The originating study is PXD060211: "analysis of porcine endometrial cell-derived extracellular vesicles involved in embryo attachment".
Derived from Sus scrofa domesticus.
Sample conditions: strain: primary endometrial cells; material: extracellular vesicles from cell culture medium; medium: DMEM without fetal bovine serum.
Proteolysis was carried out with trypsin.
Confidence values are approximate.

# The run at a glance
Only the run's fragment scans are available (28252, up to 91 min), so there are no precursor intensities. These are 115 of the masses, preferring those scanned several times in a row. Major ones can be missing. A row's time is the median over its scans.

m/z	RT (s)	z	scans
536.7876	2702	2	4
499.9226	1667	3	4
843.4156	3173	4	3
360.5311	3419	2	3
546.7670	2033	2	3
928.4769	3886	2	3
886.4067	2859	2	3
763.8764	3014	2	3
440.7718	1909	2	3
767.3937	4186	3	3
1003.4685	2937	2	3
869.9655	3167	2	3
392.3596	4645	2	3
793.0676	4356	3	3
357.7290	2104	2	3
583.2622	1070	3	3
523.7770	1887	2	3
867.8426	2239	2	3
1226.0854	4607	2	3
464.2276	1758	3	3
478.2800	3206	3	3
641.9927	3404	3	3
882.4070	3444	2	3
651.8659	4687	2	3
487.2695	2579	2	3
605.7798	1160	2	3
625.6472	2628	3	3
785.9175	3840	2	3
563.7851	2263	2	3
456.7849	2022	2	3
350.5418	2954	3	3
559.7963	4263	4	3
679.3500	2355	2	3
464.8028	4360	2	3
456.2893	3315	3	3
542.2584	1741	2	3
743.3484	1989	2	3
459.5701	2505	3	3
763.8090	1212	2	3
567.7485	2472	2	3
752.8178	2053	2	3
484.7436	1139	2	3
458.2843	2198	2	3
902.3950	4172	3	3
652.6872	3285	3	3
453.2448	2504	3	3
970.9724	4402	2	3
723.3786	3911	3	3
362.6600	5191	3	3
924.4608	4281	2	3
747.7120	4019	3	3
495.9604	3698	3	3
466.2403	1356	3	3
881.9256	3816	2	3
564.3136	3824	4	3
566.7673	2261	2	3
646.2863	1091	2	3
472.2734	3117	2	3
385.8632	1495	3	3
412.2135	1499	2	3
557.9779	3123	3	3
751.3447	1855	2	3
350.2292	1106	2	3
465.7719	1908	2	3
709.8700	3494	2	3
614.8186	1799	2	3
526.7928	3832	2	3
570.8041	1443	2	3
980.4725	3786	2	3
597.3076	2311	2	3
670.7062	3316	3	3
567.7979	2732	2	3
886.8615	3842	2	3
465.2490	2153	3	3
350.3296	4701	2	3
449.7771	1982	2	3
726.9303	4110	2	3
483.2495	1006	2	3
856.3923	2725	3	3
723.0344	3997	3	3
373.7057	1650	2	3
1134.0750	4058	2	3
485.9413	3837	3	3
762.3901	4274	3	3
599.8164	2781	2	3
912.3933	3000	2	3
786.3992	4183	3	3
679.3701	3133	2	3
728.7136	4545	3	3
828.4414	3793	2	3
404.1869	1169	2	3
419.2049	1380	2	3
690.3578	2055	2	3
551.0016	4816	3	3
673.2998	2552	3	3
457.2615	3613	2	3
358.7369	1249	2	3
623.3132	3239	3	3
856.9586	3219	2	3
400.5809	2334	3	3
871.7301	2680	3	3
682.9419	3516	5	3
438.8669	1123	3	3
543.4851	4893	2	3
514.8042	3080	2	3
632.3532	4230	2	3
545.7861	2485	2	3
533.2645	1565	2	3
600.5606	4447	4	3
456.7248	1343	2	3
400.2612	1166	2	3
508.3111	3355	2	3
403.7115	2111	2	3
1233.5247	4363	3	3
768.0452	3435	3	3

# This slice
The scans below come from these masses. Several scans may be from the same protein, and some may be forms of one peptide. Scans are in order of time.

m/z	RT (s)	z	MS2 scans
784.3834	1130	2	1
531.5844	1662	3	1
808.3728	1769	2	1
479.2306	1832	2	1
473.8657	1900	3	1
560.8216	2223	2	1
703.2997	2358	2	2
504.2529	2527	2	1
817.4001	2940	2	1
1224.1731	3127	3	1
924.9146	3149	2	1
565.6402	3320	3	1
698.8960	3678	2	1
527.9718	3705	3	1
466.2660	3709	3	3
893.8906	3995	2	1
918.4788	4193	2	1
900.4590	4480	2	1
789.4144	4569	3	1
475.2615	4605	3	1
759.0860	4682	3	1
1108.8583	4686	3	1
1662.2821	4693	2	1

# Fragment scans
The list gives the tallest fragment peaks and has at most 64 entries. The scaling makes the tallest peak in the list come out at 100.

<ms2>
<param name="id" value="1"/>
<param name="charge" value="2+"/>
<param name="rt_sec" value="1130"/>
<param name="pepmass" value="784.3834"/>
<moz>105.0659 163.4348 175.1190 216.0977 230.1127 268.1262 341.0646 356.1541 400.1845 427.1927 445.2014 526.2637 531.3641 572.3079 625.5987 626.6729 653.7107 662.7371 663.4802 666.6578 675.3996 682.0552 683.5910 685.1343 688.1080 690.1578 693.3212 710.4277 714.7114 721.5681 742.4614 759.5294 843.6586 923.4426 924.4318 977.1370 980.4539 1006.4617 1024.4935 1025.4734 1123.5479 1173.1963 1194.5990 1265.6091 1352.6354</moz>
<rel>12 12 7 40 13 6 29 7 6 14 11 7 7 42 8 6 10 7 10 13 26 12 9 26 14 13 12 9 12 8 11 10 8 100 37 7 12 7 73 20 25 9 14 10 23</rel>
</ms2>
Identified fragments:
175.1190,y1
216.0977,b2
230.1127,SAA internal
356.1541,b4-18
427.1927,b5-18
445.2014,b5
526.2637,b6-18
923.4426,y9
1006.4617,y10-18
1024.4935,y10
1123.5479,y11
1194.5990,y12
1265.6091,y13
Rank 1: SQSAAVTPSSTTSSTR (90%)
Source protein: Proteasomal ubiquitin receptor ADRM1 (ADRM1, A0A0B8S0C3)

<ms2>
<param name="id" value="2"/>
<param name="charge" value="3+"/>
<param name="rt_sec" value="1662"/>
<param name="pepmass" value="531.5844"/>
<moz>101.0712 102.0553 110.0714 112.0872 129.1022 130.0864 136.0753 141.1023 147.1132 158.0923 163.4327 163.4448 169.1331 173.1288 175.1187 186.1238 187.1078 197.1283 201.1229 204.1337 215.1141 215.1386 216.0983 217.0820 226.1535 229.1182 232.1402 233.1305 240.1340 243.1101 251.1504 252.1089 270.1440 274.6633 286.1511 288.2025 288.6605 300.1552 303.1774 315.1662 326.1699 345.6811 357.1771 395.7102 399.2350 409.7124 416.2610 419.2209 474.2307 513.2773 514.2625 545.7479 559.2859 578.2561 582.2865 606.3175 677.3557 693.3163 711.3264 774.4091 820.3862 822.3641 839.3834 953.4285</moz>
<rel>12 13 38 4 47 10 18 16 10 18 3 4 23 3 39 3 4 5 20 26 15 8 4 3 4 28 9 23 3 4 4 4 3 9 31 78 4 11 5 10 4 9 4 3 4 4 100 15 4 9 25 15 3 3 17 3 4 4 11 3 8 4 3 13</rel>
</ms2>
Identified fragments:
101.0712,immonium Q
102.0553,immonium E
110.0714,immonium H
129.1022,y1-18
130.0864,y1-17
136.0753,immonium Y
147.1132,y1
186.1238,y2-18
187.1078,y2-17
197.1283,b2-64
204.1337,y2
233.1305,a2
315.1662,y3-17
326.1699,b3-64
419.2209,y4
545.7479,y9^2
582.2865,y5
693.3163,y6-18
711.3264,y6
822.3641,y7-17
839.3834,y7
953.4285,y8
Rank 1: M(+15.99)IELHNQEYSQGK (99%)
Source protein: Procathepsin L (CTSL, Q28944)

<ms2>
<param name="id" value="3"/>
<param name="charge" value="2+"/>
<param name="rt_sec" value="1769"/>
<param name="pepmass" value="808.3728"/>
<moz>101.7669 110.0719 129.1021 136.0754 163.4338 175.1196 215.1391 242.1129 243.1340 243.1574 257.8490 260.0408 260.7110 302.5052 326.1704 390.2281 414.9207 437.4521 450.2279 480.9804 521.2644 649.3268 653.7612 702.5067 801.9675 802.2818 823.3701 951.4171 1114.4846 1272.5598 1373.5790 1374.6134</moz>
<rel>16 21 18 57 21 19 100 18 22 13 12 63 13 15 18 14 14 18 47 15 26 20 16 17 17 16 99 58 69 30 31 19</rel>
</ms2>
Identified fragments:
136.0754,immonium Y
175.1196,y1
215.1391,a2
243.1340,b2
326.1704,b3-18
450.2279,y4
521.2644,y5
649.3268,y6
823.3701,y7
951.4171,y8
1114.4846,y9
1272.5598,y11
Rank 1: EITGTYQC[+71.0371]QATSSR (90%)
Source protein: Intercellular adhesion molecule 1 (ICAM1, A0A4X1V553)

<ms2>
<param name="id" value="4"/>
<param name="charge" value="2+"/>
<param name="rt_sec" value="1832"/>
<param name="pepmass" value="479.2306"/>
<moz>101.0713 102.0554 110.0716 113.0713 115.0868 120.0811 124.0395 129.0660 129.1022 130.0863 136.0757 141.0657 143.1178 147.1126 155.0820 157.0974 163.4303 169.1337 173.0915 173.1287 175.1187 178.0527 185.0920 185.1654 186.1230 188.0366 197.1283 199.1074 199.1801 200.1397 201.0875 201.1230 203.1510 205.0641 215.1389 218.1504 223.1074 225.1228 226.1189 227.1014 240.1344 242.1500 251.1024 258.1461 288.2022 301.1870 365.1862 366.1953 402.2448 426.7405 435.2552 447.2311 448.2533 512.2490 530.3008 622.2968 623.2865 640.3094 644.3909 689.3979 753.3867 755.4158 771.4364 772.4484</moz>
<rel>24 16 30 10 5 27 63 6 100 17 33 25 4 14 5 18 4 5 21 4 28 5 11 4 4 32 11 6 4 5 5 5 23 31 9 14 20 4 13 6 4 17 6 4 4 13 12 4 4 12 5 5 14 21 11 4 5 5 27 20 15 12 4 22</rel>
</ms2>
Identified fragments:
101.0713,immonium Q
120.0811,immonium F
129.1022,y1-18
130.0863,y1-17
141.0657,b2-64
147.1126,y1
200.1397,y2-18
201.1230,y2-17
205.0641,b2
218.1504,y2
301.1870,y3-64
365.1862,y3
447.2311,precursor-64^2
448.2533,y4-64
512.2490,y4
623.2865,y5-17
640.3094,y5
689.3979,y6-64
753.3867,y6
Rank 1: GM(+15.99)LQFM(+15.99)AK (99%)
Source protein: 45 kDa calcium-binding protein (SDF4, A0A8D1JW90)

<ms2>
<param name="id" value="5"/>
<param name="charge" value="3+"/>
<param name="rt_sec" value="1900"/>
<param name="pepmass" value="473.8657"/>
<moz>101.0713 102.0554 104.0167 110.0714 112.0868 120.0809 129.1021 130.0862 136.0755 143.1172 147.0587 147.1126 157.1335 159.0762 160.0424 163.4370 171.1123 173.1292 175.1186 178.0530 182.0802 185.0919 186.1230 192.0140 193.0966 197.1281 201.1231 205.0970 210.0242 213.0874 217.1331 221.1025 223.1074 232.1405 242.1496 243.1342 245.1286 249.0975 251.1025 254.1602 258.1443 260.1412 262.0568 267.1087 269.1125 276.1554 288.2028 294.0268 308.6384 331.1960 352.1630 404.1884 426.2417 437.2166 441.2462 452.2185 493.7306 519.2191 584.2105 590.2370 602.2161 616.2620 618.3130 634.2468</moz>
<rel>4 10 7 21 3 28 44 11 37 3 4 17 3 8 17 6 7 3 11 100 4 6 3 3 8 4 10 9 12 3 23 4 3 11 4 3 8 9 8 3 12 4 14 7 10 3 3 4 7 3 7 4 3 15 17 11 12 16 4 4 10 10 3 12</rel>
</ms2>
Identified fragments: none made
Rank 1: no peptide assigned

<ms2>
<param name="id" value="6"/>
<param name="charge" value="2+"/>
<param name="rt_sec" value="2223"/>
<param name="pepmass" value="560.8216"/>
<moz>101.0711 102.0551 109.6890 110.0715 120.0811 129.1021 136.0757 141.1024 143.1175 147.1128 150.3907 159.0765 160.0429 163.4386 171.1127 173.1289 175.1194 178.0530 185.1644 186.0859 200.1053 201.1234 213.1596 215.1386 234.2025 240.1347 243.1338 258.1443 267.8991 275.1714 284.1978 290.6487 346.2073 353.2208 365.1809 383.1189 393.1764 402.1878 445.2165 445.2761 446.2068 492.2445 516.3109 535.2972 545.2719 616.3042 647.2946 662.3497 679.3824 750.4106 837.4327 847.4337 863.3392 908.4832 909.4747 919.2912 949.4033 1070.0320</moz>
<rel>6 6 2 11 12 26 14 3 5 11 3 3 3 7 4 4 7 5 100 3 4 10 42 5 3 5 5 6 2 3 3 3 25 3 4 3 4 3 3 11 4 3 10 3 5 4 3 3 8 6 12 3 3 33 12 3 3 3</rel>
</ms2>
Identified fragments:
101.0711,immonium Q
129.1021,y1-18
136.0757,immonium Y
143.1175,VA-28 internal
147.1128,y1
159.0765,AS internal
171.1127,VA internal
185.1644,a2
213.1596,b2
258.1443,y2-17
275.1714,y2
284.1978,b3
346.2073,y3
353.2208,b4-18
393.1764,ASAY internal
445.2761,y4
516.3109,y5
662.3497,y6-17
679.3824,y6
750.4106,y7
837.4327,y8
908.4832,y9
Rank 1: LVASAYAVAQK (99%)
Source protein: 3'(2'),5'-bisphosphate nucleotidase 1 (BPNT1, A0A8D0PBH3)

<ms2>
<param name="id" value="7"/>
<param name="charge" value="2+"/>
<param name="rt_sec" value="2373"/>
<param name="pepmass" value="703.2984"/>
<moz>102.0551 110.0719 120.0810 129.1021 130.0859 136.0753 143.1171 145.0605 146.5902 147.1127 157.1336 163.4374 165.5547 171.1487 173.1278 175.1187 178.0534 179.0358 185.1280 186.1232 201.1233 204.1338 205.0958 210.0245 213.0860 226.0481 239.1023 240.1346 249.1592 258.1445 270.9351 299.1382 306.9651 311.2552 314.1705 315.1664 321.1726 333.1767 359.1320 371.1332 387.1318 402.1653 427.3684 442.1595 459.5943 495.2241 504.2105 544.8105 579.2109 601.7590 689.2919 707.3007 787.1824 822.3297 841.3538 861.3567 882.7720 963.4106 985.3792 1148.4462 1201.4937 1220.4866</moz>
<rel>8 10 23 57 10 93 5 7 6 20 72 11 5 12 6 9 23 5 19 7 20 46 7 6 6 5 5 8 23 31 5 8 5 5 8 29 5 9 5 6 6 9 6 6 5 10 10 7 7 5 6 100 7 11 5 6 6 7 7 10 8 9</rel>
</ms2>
Identified fragments:
129.1021,y1-18
130.0859,y1-17
136.0753,immonium Y
145.0605,b2
147.1127,y1
240.1346,b3-18
258.1445,b3
321.1726,y3
387.1318,PDC[+71.0371] internal
442.1595,YYD internal
495.2241,y4
689.2919,y6-18
707.3007,y6
822.3297,y7
1148.4462,y9
Rank 1: SGIYYDPDC[+71.0371]SSK (90%)
Source protein: Procathepsin L (CTSL, Q28944)

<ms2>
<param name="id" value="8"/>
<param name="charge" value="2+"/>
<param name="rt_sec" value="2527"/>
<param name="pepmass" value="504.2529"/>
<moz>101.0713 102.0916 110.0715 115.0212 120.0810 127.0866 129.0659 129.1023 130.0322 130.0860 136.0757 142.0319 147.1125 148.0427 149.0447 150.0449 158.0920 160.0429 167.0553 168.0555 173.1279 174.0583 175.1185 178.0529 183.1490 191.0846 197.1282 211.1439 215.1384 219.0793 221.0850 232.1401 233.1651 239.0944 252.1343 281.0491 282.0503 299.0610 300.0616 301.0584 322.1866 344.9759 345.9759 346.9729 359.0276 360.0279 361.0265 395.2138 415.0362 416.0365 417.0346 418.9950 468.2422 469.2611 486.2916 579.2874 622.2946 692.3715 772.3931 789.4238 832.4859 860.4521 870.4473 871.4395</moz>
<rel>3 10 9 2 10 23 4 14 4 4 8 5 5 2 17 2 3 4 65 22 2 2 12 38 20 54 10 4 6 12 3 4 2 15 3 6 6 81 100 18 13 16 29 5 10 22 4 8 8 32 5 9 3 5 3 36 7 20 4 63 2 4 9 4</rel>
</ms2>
Identified fragments:
120.0810,immonium F
158.0920,y1-17
175.1185,y1
191.0846,a2
219.0793,b2
252.1343,b3-64
322.1866,y2
395.2138,y7^2
468.2422,PLGAE internal
579.2874,y5
692.3715,y6
772.3931,y7-17
789.4238,y7
Rank 1: M(+15.99)APLGAEFR (99%)
Source protein: Apolipoprotein A-I (APOA1, P18648)

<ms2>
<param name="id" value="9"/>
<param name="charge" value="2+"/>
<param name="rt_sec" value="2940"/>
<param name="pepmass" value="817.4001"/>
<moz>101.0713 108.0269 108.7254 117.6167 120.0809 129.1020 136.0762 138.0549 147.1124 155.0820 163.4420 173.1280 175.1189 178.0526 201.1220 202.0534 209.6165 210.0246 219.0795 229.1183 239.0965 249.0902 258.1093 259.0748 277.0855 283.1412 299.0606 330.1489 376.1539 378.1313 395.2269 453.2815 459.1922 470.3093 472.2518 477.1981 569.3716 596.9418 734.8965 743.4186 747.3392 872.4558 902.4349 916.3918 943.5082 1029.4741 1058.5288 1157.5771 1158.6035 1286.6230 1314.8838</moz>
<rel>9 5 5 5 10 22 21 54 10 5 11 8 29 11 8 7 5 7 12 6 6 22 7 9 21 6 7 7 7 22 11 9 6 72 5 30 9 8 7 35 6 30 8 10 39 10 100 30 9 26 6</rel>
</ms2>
Identified fragments:
173.1280,a2
175.1189,y1
201.1220,b2
229.1183,EV internal
249.0902,TM[+15.9949] internal
259.0748,M[+15.9949]E-18 internal
277.0855,M[+15.9949]E internal
330.1489,b3-18
376.1539,M[+15.9949]EV internal
378.1313,TM[+15.9949]E internal
453.2815,y4-17
459.1922,b4-18
470.3093,y4
472.2518,y8^2
477.1981,b4
569.3716,y5
743.4186,y6
872.4558,y7
943.5082,y8
1058.5288,y9
1157.5771,y10
1286.6230,y11
Rank 1: VTM[+15.9949]EVDAEC[+71.0371]VPVVR (90%)
Source protein: Galectin-3-binding protein (A0A8D0T0P5)

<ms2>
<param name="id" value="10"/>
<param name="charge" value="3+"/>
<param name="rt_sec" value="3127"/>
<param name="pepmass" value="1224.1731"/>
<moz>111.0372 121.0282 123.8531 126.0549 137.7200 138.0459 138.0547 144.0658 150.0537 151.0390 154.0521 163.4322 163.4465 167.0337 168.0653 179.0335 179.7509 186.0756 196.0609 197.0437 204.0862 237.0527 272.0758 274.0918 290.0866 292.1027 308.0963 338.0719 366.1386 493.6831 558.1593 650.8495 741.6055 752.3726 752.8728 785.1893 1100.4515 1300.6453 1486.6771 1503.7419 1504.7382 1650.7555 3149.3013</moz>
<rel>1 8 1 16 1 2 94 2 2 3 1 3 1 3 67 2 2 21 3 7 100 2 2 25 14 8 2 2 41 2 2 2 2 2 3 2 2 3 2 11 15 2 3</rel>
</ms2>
Identified fragments: none made
Rank 1: unknown

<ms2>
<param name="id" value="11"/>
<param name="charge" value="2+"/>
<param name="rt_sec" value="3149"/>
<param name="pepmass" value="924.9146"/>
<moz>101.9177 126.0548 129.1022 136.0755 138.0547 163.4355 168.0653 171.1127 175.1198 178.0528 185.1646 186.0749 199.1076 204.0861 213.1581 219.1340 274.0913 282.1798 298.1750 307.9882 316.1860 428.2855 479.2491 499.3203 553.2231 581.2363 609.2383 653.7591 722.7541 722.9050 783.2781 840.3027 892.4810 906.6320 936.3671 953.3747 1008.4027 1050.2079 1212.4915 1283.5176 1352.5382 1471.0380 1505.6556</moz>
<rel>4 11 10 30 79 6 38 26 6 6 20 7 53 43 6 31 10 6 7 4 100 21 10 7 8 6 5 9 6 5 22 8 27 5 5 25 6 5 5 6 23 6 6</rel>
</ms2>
Identified fragments:
136.0755,immonium Y
219.1340,y2
298.1750,y3-18
316.1860,y3
479.2491,y4
609.2383,b5
783.2781,b6
840.3027,b7
936.3671,b8-17
953.3747,b8
1212.4915,b11
1352.5382,b13-18
Rank 1: DQNNHC[+71.0371]GISTAASYPTV (90%)
Source protein: Procathepsin L (CTSL, Q28944)

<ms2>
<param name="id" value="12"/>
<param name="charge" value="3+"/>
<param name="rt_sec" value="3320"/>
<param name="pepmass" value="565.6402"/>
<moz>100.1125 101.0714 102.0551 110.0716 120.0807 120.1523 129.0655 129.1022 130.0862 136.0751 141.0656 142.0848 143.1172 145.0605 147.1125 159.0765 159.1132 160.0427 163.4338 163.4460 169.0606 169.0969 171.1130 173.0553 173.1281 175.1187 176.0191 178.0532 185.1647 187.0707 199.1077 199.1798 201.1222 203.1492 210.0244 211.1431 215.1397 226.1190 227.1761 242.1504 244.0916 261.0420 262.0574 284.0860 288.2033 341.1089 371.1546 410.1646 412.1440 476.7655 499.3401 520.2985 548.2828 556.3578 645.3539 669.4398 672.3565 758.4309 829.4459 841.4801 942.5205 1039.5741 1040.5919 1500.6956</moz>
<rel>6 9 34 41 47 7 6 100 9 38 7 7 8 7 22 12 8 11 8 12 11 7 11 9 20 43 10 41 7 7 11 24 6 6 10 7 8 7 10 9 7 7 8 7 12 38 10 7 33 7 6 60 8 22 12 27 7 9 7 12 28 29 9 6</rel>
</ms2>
Identified fragments:
102.0551,a1
159.0765,a2
169.0606,b2-18
175.1187,y1
187.0707,b2
242.1504,GAL internal
244.0916,DGA internal
284.0860,b3-18
341.1089,b4-18
371.1546,PTGD internal
412.1440,b5-18
499.3401,y4
520.2985,y10^2
556.3578,y5
669.4398,y6
841.4801,y8
942.5205,y9
1039.5741,y10
Rank 1: EGDGALLPTGDLGPVKR (99%)
Source protein: Intercellular adhesion molecule 1 (ICAM1, A0A4X1V553)

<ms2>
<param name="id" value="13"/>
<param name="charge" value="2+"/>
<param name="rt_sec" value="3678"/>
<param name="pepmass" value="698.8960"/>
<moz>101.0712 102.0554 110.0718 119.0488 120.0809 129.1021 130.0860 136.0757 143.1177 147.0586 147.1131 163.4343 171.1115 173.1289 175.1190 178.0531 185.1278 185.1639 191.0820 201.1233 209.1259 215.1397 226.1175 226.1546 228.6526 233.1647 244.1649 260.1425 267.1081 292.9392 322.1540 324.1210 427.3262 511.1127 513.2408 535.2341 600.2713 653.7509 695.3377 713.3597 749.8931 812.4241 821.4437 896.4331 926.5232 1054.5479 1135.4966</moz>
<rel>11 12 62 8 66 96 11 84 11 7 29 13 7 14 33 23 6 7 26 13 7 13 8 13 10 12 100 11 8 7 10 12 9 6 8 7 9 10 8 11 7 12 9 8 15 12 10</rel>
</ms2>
Identified fragments:
102.0554,immonium E
110.0718,immonium H
120.0809,immonium F
129.1021,y1-18
130.0860,y1-17
147.1131,y1
226.1546,y2-18
244.1649,y2
513.2408,b4
600.2713,b5
695.3377,b6-18
713.3597,b6
812.4241,b7
1054.5479,b9
Rank 1: VFHESLVLEVPK (99%)
Source protein: Procathepsin L (CTSL, Q28944)

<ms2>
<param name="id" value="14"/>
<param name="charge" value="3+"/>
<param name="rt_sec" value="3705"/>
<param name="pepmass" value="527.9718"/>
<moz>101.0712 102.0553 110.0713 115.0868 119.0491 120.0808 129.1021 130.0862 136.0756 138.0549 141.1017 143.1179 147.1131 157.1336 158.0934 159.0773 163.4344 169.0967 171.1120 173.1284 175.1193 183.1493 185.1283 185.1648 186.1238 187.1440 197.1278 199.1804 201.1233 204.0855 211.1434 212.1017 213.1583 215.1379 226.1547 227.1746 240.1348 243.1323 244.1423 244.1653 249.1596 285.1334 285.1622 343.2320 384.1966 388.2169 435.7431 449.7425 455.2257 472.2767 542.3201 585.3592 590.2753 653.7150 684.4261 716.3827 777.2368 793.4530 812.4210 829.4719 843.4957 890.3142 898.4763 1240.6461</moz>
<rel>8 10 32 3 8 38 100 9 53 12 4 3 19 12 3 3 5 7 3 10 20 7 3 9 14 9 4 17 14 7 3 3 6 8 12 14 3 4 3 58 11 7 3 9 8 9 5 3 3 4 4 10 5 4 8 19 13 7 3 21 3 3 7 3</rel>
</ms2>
Compared with scan 13, the neutral mass is about 185.12 Da heavier. Shared peaks include scan 13's y1 and y2. Shifted by that mass: scan 13's b6 to 898.4763 (b8 here).
Identified fragments:
102.0553,immonium E
110.0713,immonium H
120.0808,immonium F
129.1021,y1-18
130.0862,y1-17
147.1131,y1
169.0967,b2-17
186.1238,b2
226.1547,y2-18
244.1653,y2
285.1622,b5^2
343.2320,y3
384.1966,b7-18^2
449.7425,b8^2
472.2767,y4
585.3592,y5
684.4261,y6
898.4763,b8
Rank 1: GKVFHESLVLEVPK (99%)
Source protein: Procathepsin L (CTSL, Q28944)

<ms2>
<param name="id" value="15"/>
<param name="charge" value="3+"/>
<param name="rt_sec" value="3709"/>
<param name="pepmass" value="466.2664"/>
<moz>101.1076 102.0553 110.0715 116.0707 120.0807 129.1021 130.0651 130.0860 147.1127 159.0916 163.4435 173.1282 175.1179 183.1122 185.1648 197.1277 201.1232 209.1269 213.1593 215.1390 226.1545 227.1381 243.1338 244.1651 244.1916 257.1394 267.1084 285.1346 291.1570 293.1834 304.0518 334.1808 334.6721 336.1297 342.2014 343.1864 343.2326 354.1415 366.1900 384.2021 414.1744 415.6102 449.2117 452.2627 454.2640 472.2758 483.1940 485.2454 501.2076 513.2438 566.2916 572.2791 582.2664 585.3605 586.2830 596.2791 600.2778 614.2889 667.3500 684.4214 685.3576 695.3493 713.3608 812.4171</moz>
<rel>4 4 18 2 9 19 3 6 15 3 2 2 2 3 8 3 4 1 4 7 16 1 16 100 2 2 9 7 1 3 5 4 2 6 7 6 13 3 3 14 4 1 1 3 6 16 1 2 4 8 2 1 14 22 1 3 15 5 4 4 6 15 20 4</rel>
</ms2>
The same neutral mass as scan 13, at another charge. The peaks in common include scan 13's b4, b5, b6, y1 and y2.
Identified fragments:
101.1076,immonium K
102.0553,immonium E
110.0715,immonium H
120.0807,immonium F
129.1021,y1-18
130.0860,y1-17
147.1127,y1
173.1282,SL-28 internal
183.1122,SL-18 internal
185.1648,LV-28 internal
197.1277,VP internal
201.1232,SL internal
213.1593,LV internal
215.1390,LE-28 internal
226.1545,y2-18
227.1381,y2-17
243.1338,LE internal
244.1651,y2
257.1394,FH-28 internal
267.1084,HE internal
285.1346,FH internal
293.1834,y5^2
336.1297,HES-18 internal
342.2014,VLE internal
343.2326,y3
354.1415,HES internal
366.1900,b3-18
384.2021,b3
414.1744,FHE internal
454.2640,y4-18
472.2758,y4
501.2076,FHES internal
513.2438,b4
572.2791,a5
582.2664,b5-18
585.3605,y5
600.2778,b5
684.4214,y6
695.3493,b6-18
713.3608,b6
Rank 1: VFHESLVLEVPK (99%)
Source protein: Procathepsin L (CTSL, Q28944)

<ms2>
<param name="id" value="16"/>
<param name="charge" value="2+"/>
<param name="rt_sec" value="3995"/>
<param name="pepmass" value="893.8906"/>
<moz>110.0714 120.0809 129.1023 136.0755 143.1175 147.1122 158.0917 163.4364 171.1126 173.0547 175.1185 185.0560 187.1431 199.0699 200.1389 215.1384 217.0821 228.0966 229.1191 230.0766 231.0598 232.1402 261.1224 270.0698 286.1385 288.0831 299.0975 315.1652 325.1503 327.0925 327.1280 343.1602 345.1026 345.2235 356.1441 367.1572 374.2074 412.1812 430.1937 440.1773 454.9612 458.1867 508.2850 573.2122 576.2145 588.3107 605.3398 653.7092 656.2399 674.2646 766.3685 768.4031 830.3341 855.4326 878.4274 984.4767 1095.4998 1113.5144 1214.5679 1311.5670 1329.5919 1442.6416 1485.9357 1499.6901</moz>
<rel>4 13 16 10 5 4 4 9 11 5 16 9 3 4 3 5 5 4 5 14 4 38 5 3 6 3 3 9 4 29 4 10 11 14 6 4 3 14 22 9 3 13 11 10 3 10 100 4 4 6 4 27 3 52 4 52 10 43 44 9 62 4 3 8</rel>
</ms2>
Identified fragments:
136.0755,immonium Y
143.1175,GL-28 internal
158.0917,y1-17
171.1126,GL internal
173.0547,N(+0.98)G internal
175.1185,y1
199.0699,DT-18 internal
217.0821,DT internal
229.1191,LD internal
230.0766,N(+0.98)GG internal
231.0598,b2
232.1402,y2
261.1224,YP internal
270.0698,b3-18
286.1385,GLD internal
288.0831,b3
327.0925,b4-18
343.1602,N(+0.98)GGL internal
345.1026,b4
345.2235,y3
374.2074,PYL internal
430.1937,a5
440.1773,b5-18
458.1867,b5
508.2850,y4
573.2122,b6
588.3107,y5-17
605.3398,y5
674.2646,b7
768.4031,y6
855.4326,y7
984.4767,y8
1095.4998,y9-18
1113.5144,y9
1214.5679,y10
1311.5670,y11-18
1329.5919,y11
1499.6901,y13
Rank 1: DN(+0.98)GGLDTEESYPYLGR (95%)
Source protein: Procathepsin L (CTSL, Q28944)

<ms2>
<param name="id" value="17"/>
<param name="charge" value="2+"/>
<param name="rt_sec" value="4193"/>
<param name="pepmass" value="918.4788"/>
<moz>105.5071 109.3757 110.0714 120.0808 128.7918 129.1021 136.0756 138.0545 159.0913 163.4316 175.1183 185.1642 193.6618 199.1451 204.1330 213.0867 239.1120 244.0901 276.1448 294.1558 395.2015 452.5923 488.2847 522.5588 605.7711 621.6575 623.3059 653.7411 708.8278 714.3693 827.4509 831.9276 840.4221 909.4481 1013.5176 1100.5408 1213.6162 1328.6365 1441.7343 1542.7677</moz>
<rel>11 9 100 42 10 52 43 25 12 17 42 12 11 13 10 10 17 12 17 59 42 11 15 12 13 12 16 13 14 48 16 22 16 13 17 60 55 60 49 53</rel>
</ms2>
Identified fragments:
110.0714,immonium H
129.1021,a2
175.1183,y1
239.1120,HT internal
276.1448,b3-18
294.1558,b3
395.2015,b4
488.2847,y4
623.3059,b6
714.3693,y6
827.4509,y7
831.9276,y15-17^2
840.4221,y15^2
909.4481,precursor-18^2
1013.5176,y9
1100.5408,y10
1213.6162,y11
1328.6365,y12
1441.7343,y13
1542.7677,y14
Rank 1: GVHTLDLSGELPEALER (50%) / GVHTLDLSGEIPEALER (50%)
Leucine and isoleucine cannot be told apart here.
Source protein: Galectin-3-binding protein (A0A8D0T0P5)

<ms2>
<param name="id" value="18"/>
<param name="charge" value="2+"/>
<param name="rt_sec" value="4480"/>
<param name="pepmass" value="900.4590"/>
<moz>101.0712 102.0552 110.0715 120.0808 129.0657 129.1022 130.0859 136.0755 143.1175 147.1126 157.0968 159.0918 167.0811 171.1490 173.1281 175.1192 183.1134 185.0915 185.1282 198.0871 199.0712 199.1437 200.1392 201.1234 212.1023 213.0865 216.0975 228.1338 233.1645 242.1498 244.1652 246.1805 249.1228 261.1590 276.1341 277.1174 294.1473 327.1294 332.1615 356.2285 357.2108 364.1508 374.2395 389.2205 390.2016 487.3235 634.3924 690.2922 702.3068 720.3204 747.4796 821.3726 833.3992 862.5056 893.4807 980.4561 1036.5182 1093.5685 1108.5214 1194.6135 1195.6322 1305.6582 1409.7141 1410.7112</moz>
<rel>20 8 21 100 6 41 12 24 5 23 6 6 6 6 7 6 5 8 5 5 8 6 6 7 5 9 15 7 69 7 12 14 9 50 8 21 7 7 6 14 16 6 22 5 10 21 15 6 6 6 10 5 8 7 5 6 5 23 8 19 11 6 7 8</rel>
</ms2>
Identified fragments:
101.0712,immonium Q
102.0552,immonium E
120.0808,immonium F
129.1022,y1-18
130.0859,y1-17
147.1126,y1
198.0871,SQ-18 internal
200.1392,QV-28 internal
216.0975,SQ internal
228.1338,QV internal
233.1645,a2
242.1498,IQ internal
246.1805,y2
249.1228,FE-28 internal
261.1590,b2
277.1174,FE internal
356.2285,y3-18
357.2108,y3-17
364.1508,FES internal
374.2395,y3
389.2205,FIQ internal
390.2016,b3
487.3235,y4
634.3924,y5
747.4796,y6
862.5056,y7
1093.5685,y9
1194.6135,y10
1305.6582,y11-17
1409.7141,y12
1410.7112,y12+i
Rank 1: IFESQTGC[+71.0371]DLFIQVK selected as M+1 (90%)
Source protein: a variant or close relative of Galectin-3-binding protein (A0A8D0T0P5)

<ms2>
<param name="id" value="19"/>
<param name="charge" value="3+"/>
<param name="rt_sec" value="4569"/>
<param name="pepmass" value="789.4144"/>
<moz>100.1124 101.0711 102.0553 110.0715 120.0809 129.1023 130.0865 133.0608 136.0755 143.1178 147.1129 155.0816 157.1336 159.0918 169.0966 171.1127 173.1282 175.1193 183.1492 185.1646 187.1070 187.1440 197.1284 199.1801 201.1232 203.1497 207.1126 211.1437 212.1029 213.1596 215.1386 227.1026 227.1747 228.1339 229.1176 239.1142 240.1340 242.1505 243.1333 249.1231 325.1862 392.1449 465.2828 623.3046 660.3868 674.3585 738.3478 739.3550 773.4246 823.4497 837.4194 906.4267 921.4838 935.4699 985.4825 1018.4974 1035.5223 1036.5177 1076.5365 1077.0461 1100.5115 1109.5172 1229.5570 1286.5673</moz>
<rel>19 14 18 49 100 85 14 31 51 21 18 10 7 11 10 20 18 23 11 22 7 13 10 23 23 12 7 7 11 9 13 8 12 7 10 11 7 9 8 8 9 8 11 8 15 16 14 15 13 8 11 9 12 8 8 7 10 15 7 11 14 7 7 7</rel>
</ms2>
Identified fragments:
101.0711,immonium Q
110.0715,immonium H
120.0809,immonium F
129.1023,y1-18
130.0865,y1-17
136.0755,immonium Y
143.1178,a2
147.1129,y1
171.1127,b2
242.1505,b3
325.1862,b4-18
906.4267,y7
1100.5115,y9
1286.5673,y11
Rank 1: AVATVGPISVAIDAGHSSFQFYK selected as M+1 (80%)
Source protein: Procathepsin L (CTSL, Q28944), if the peptide is right

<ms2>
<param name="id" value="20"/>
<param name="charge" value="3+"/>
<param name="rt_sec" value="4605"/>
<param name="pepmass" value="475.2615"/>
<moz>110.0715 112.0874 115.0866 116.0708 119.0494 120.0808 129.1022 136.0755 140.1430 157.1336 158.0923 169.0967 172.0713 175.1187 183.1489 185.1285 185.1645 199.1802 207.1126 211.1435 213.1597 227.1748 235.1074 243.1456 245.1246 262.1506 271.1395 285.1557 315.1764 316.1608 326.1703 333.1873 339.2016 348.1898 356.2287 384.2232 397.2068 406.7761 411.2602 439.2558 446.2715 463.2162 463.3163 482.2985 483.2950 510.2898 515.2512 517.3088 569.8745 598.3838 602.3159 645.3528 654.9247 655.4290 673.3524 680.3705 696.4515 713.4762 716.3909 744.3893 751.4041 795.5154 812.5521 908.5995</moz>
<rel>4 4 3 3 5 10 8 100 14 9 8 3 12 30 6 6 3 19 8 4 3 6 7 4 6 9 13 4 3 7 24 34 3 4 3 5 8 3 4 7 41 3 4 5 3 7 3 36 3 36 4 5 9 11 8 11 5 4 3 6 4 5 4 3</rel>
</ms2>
Identified fragments:
112.0874,immonium R-17
136.0755,immonium Y
157.1336,AL-28 internal
158.0923,y1-17
169.0967,b2
175.1187,y1
183.1489,PL-28 internal
185.1285,AL internal
207.1126,YA-28 internal
211.1435,PL internal
235.1074,YA internal
245.1246,y2-17
262.1506,y2
315.1764,y3-18
316.1608,y3-17
326.1703,PLD internal
333.1873,y3
348.1898,LYA internal
397.2068,b4
439.2558,PLDL internal
446.2715,y4
463.2162,DLYA internal
482.2985,a5
510.2898,b5
517.3088,y5
602.3159,PLDLY internal
673.3524,b6
680.3705,y6
716.3909,a7
744.3893,b7
751.4041,y7
Rank 1: APLDLYAYALASR (90%)
Source protein: Galectin-3-binding protein (A0A8D0T0P5)

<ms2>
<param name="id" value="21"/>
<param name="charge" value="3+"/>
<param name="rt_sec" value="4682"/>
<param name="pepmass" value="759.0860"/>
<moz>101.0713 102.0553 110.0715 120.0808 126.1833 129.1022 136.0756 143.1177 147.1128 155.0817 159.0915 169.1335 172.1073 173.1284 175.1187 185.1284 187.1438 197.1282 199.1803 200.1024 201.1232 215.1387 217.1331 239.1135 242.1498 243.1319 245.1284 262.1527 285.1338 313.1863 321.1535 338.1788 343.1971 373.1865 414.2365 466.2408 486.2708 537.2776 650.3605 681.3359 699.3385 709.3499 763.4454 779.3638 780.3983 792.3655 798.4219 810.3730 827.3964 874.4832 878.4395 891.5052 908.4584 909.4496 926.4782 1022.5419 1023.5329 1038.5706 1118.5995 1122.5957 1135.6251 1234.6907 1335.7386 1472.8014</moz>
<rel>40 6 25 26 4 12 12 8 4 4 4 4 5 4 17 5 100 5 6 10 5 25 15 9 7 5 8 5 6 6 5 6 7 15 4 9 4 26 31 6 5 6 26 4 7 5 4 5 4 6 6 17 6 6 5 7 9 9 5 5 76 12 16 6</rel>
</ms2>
Identified fragments:
101.0713,immonium Q
102.0553,immonium E
110.0715,immonium H
120.0808,immonium F
136.0756,immonium Y
172.1073,QA-28 internal
173.1284,TV-28 internal
175.1187,y1
185.1284,AL internal
187.1438,a2
197.1282,b2-18
200.1024,QA internal
201.1232,TV internal
215.1387,b2
217.1331,PF-28 internal
239.1135,HT internal
242.1498,LQ internal
243.1319,LE internal
245.1284,PF internal
285.1338,FH internal
313.1863,LQA internal
321.1535,y2-17
338.1788,y2
343.1971,b3
373.1865,PFQ internal
414.2365,b4
466.2408,y3
486.2708,PFQL internal
537.2776,y4
650.3605,y5
763.4454,y6
874.4832,y7-17
891.5052,y7
1022.5419,y17-17^2
1023.5329,b9-18
1038.5706,y8
1118.5995,y9-17
1122.5957,b10-18
1135.6251,y9
1234.6907,y10
1335.7386,y11
1472.8014,y12
Rank 1: TLQALEFHTVPFQLLAQYR (90%)
Source protein: Galectin-3-binding protein (A0A8D0T0P5)

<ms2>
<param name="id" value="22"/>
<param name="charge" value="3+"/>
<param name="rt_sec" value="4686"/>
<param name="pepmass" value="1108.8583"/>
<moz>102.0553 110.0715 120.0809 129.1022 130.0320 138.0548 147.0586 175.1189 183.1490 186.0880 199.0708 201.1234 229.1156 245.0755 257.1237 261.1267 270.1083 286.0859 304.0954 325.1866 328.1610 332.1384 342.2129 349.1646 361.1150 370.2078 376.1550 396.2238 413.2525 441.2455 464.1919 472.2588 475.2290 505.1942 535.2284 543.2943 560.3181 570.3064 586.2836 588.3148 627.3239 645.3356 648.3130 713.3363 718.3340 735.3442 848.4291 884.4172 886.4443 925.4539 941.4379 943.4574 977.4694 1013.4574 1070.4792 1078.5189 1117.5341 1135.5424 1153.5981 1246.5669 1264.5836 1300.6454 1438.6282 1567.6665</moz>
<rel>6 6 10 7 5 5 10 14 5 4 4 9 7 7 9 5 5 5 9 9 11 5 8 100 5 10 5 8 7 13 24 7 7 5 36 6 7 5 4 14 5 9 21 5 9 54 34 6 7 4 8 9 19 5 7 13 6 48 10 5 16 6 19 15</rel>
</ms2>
Identified fragments:
102.0553,immonium E
120.0809,immonium F
175.1189,y1
186.0880,GGA internal
201.1234,LS internal
245.0755,DE internal
257.1237,GGAA internal
261.1267,IM[+15.9949] internal
286.0859,EC[+71.0371]-18 internal
304.0954,EC[+71.0371] internal
332.1384,y2-17
342.2129,a5
349.1646,y2
361.1150,C[+71.0371]EG internal
370.2078,b5
376.1550,M[+15.9949]LD internal
413.2525,a6
441.2455,b6
464.1919,y3
505.1942,M[+15.9949]LDE internal
535.2284,y4
560.3181,a7
570.3064,b7-18
588.3148,b7
627.3239,b8-18
645.3356,b8
648.3130,y5
735.3442,y6
848.4291,y7
886.4443,b11
925.4539,b12-18
943.4574,b12
977.4694,y8
1078.5189,y9
1117.5341,y10-18
1135.5424,y10
1153.5981,b14
1246.5669,y11-18
1264.5836,y11
1300.6454,b15
1438.6282,y12
1567.6665,y13
Rank 1: ALGGAAFGPGSGPIM[+15.9949]LDEVEC[+71.0371]EGTELSLADC[+71.0371]R selected as M+1 (90%)
Source protein: Galectin-3-binding protein (A0A8D0T0P5)

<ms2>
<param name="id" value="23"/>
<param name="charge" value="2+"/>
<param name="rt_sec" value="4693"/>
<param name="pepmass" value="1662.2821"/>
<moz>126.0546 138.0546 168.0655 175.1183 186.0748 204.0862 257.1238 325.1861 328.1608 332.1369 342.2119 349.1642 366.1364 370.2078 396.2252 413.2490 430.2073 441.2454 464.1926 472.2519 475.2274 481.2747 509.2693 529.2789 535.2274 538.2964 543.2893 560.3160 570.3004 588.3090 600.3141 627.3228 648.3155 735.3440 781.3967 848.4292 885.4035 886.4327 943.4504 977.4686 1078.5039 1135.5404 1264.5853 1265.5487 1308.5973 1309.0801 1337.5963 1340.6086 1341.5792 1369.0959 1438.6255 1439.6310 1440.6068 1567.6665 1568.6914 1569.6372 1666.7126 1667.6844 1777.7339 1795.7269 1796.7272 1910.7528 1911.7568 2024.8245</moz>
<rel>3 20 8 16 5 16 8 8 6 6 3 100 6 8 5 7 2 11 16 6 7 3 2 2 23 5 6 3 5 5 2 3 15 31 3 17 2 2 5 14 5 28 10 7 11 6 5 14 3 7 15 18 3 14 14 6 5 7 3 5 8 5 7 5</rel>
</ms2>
Identified fragments:
175.1183,y1
257.1238,GGAA internal
332.1369,y2-17
342.2119,a5
349.1642,y2
370.2078,b5
413.2490,a6
441.2454,b6
464.1926,y3
509.2693,PGSGPI internal
535.2274,y4
560.3160,a7
570.3004,b7-18
588.3090,b7
627.3228,b8-18
648.3155,y5
735.3440,y6
781.3967,b10-18
848.4292,y7
886.4327,b11
943.4504,b12
977.4686,y8
1078.5039,y9
1135.5404,y10
1264.5853,y11
1438.6255,y12
1439.6310,y12+i
1567.6665,y13
1666.7126,y14
Rank 1: ALGGAAFGPGSGPIM[+15.9949]LDEVEC[+71.0371]EGTELSLADC[+71.0371]R (90%)
Source protein: Galectin-3-binding protein (A0A8D0T0P5)

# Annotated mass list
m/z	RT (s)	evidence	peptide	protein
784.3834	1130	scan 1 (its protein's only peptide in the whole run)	SQSAAVTPSSTTSSTR	ADRM1 (rests on one peptide)
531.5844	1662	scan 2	M(+15.99)IELHNQEYSQGK	CTSL
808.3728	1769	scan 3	EITGTYQC[+71.0371]QATSSR	ICAM1
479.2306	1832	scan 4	GM(+15.99)LQFM(+15.99)AK	SDF4
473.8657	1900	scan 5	unassigned	-
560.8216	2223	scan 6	LVASAYAVAQK	BPNT1
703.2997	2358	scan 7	SGIYYDPDC[+71.0371]SSK	CTSL
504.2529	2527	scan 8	M(+15.99)APLGAEFR	APOA1
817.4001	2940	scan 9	VTM[+15.9949]EVDAEC[+71.0371]VPVVR	Galectin-3-binding protein (A0A8D0T0P5)
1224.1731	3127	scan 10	unassigned	-
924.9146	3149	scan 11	DQNNHC[+71.0371]GISTAASYPTV	CTSL
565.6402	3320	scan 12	EGDGALLPTGDLGPVKR	ICAM1
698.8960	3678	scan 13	VFHESLVLEVPK	CTSL
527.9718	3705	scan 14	GKVFHESLVLEVPK	CTSL
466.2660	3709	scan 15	VFHESLVLEVPK	CTSL
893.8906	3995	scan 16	DN(+0.98)GGLDTEESYPYLGR	CTSL
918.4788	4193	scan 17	GVHTLDLSGELPEALER (I or L uncertain)	Galectin-3-binding protein (A0A8D0T0P5)
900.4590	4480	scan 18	IFESQTGC[+71.0371]DLFIQVK selected as M+1	a variant or close relative of Galectin-3-binding protein (A0A8D0T0P5)
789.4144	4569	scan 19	AVATVGPISVAIDAGHSSFQFYK selected as M+1 (uncertain)	CTSL, if the peptide is right
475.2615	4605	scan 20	APLDLYAYALASR	Galectin-3-binding protein (A0A8D0T0P5)
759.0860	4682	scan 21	TLQALEFHTVPFQLLAQYR	Galectin-3-binding protein (A0A8D0T0P5)
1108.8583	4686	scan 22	ALGGAAFGPGSGPIM[+15.9949]LDEVEC[+71.0371]EGTELSLADC[+71.0371]R selected as M+1	Galectin-3-binding protein (A0A8D0T0P5)
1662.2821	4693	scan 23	ALGGAAFGPGSGPIM[+15.9949]LDEVEC[+71.0371]EGTELSLADC[+71.0371]R	Galectin-3-binding protein (A0A8D0T0P5)

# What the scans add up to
- Scans 2, 7, 11, 13, 14, 15 and 16: 6 peptides of Procathepsin L (CTSL, Q28944). These scans cover residues 58-70, 103-116, 192-207, 262-273 and 318-334 of its 334 residues. Scan 19 may belong here too.
- Scans 3 and 12: 2 peptides of Intercellular adhesion molecule 1 (ICAM1, A0A4X1V553). These scans cover residues 446-476 of its 545 residues.
- Scans 9, 17, 18, 20, 21, 22 and 23: 6 peptides of Galectin-3-binding protein (A0A8D0T0P5) or of its close relatives.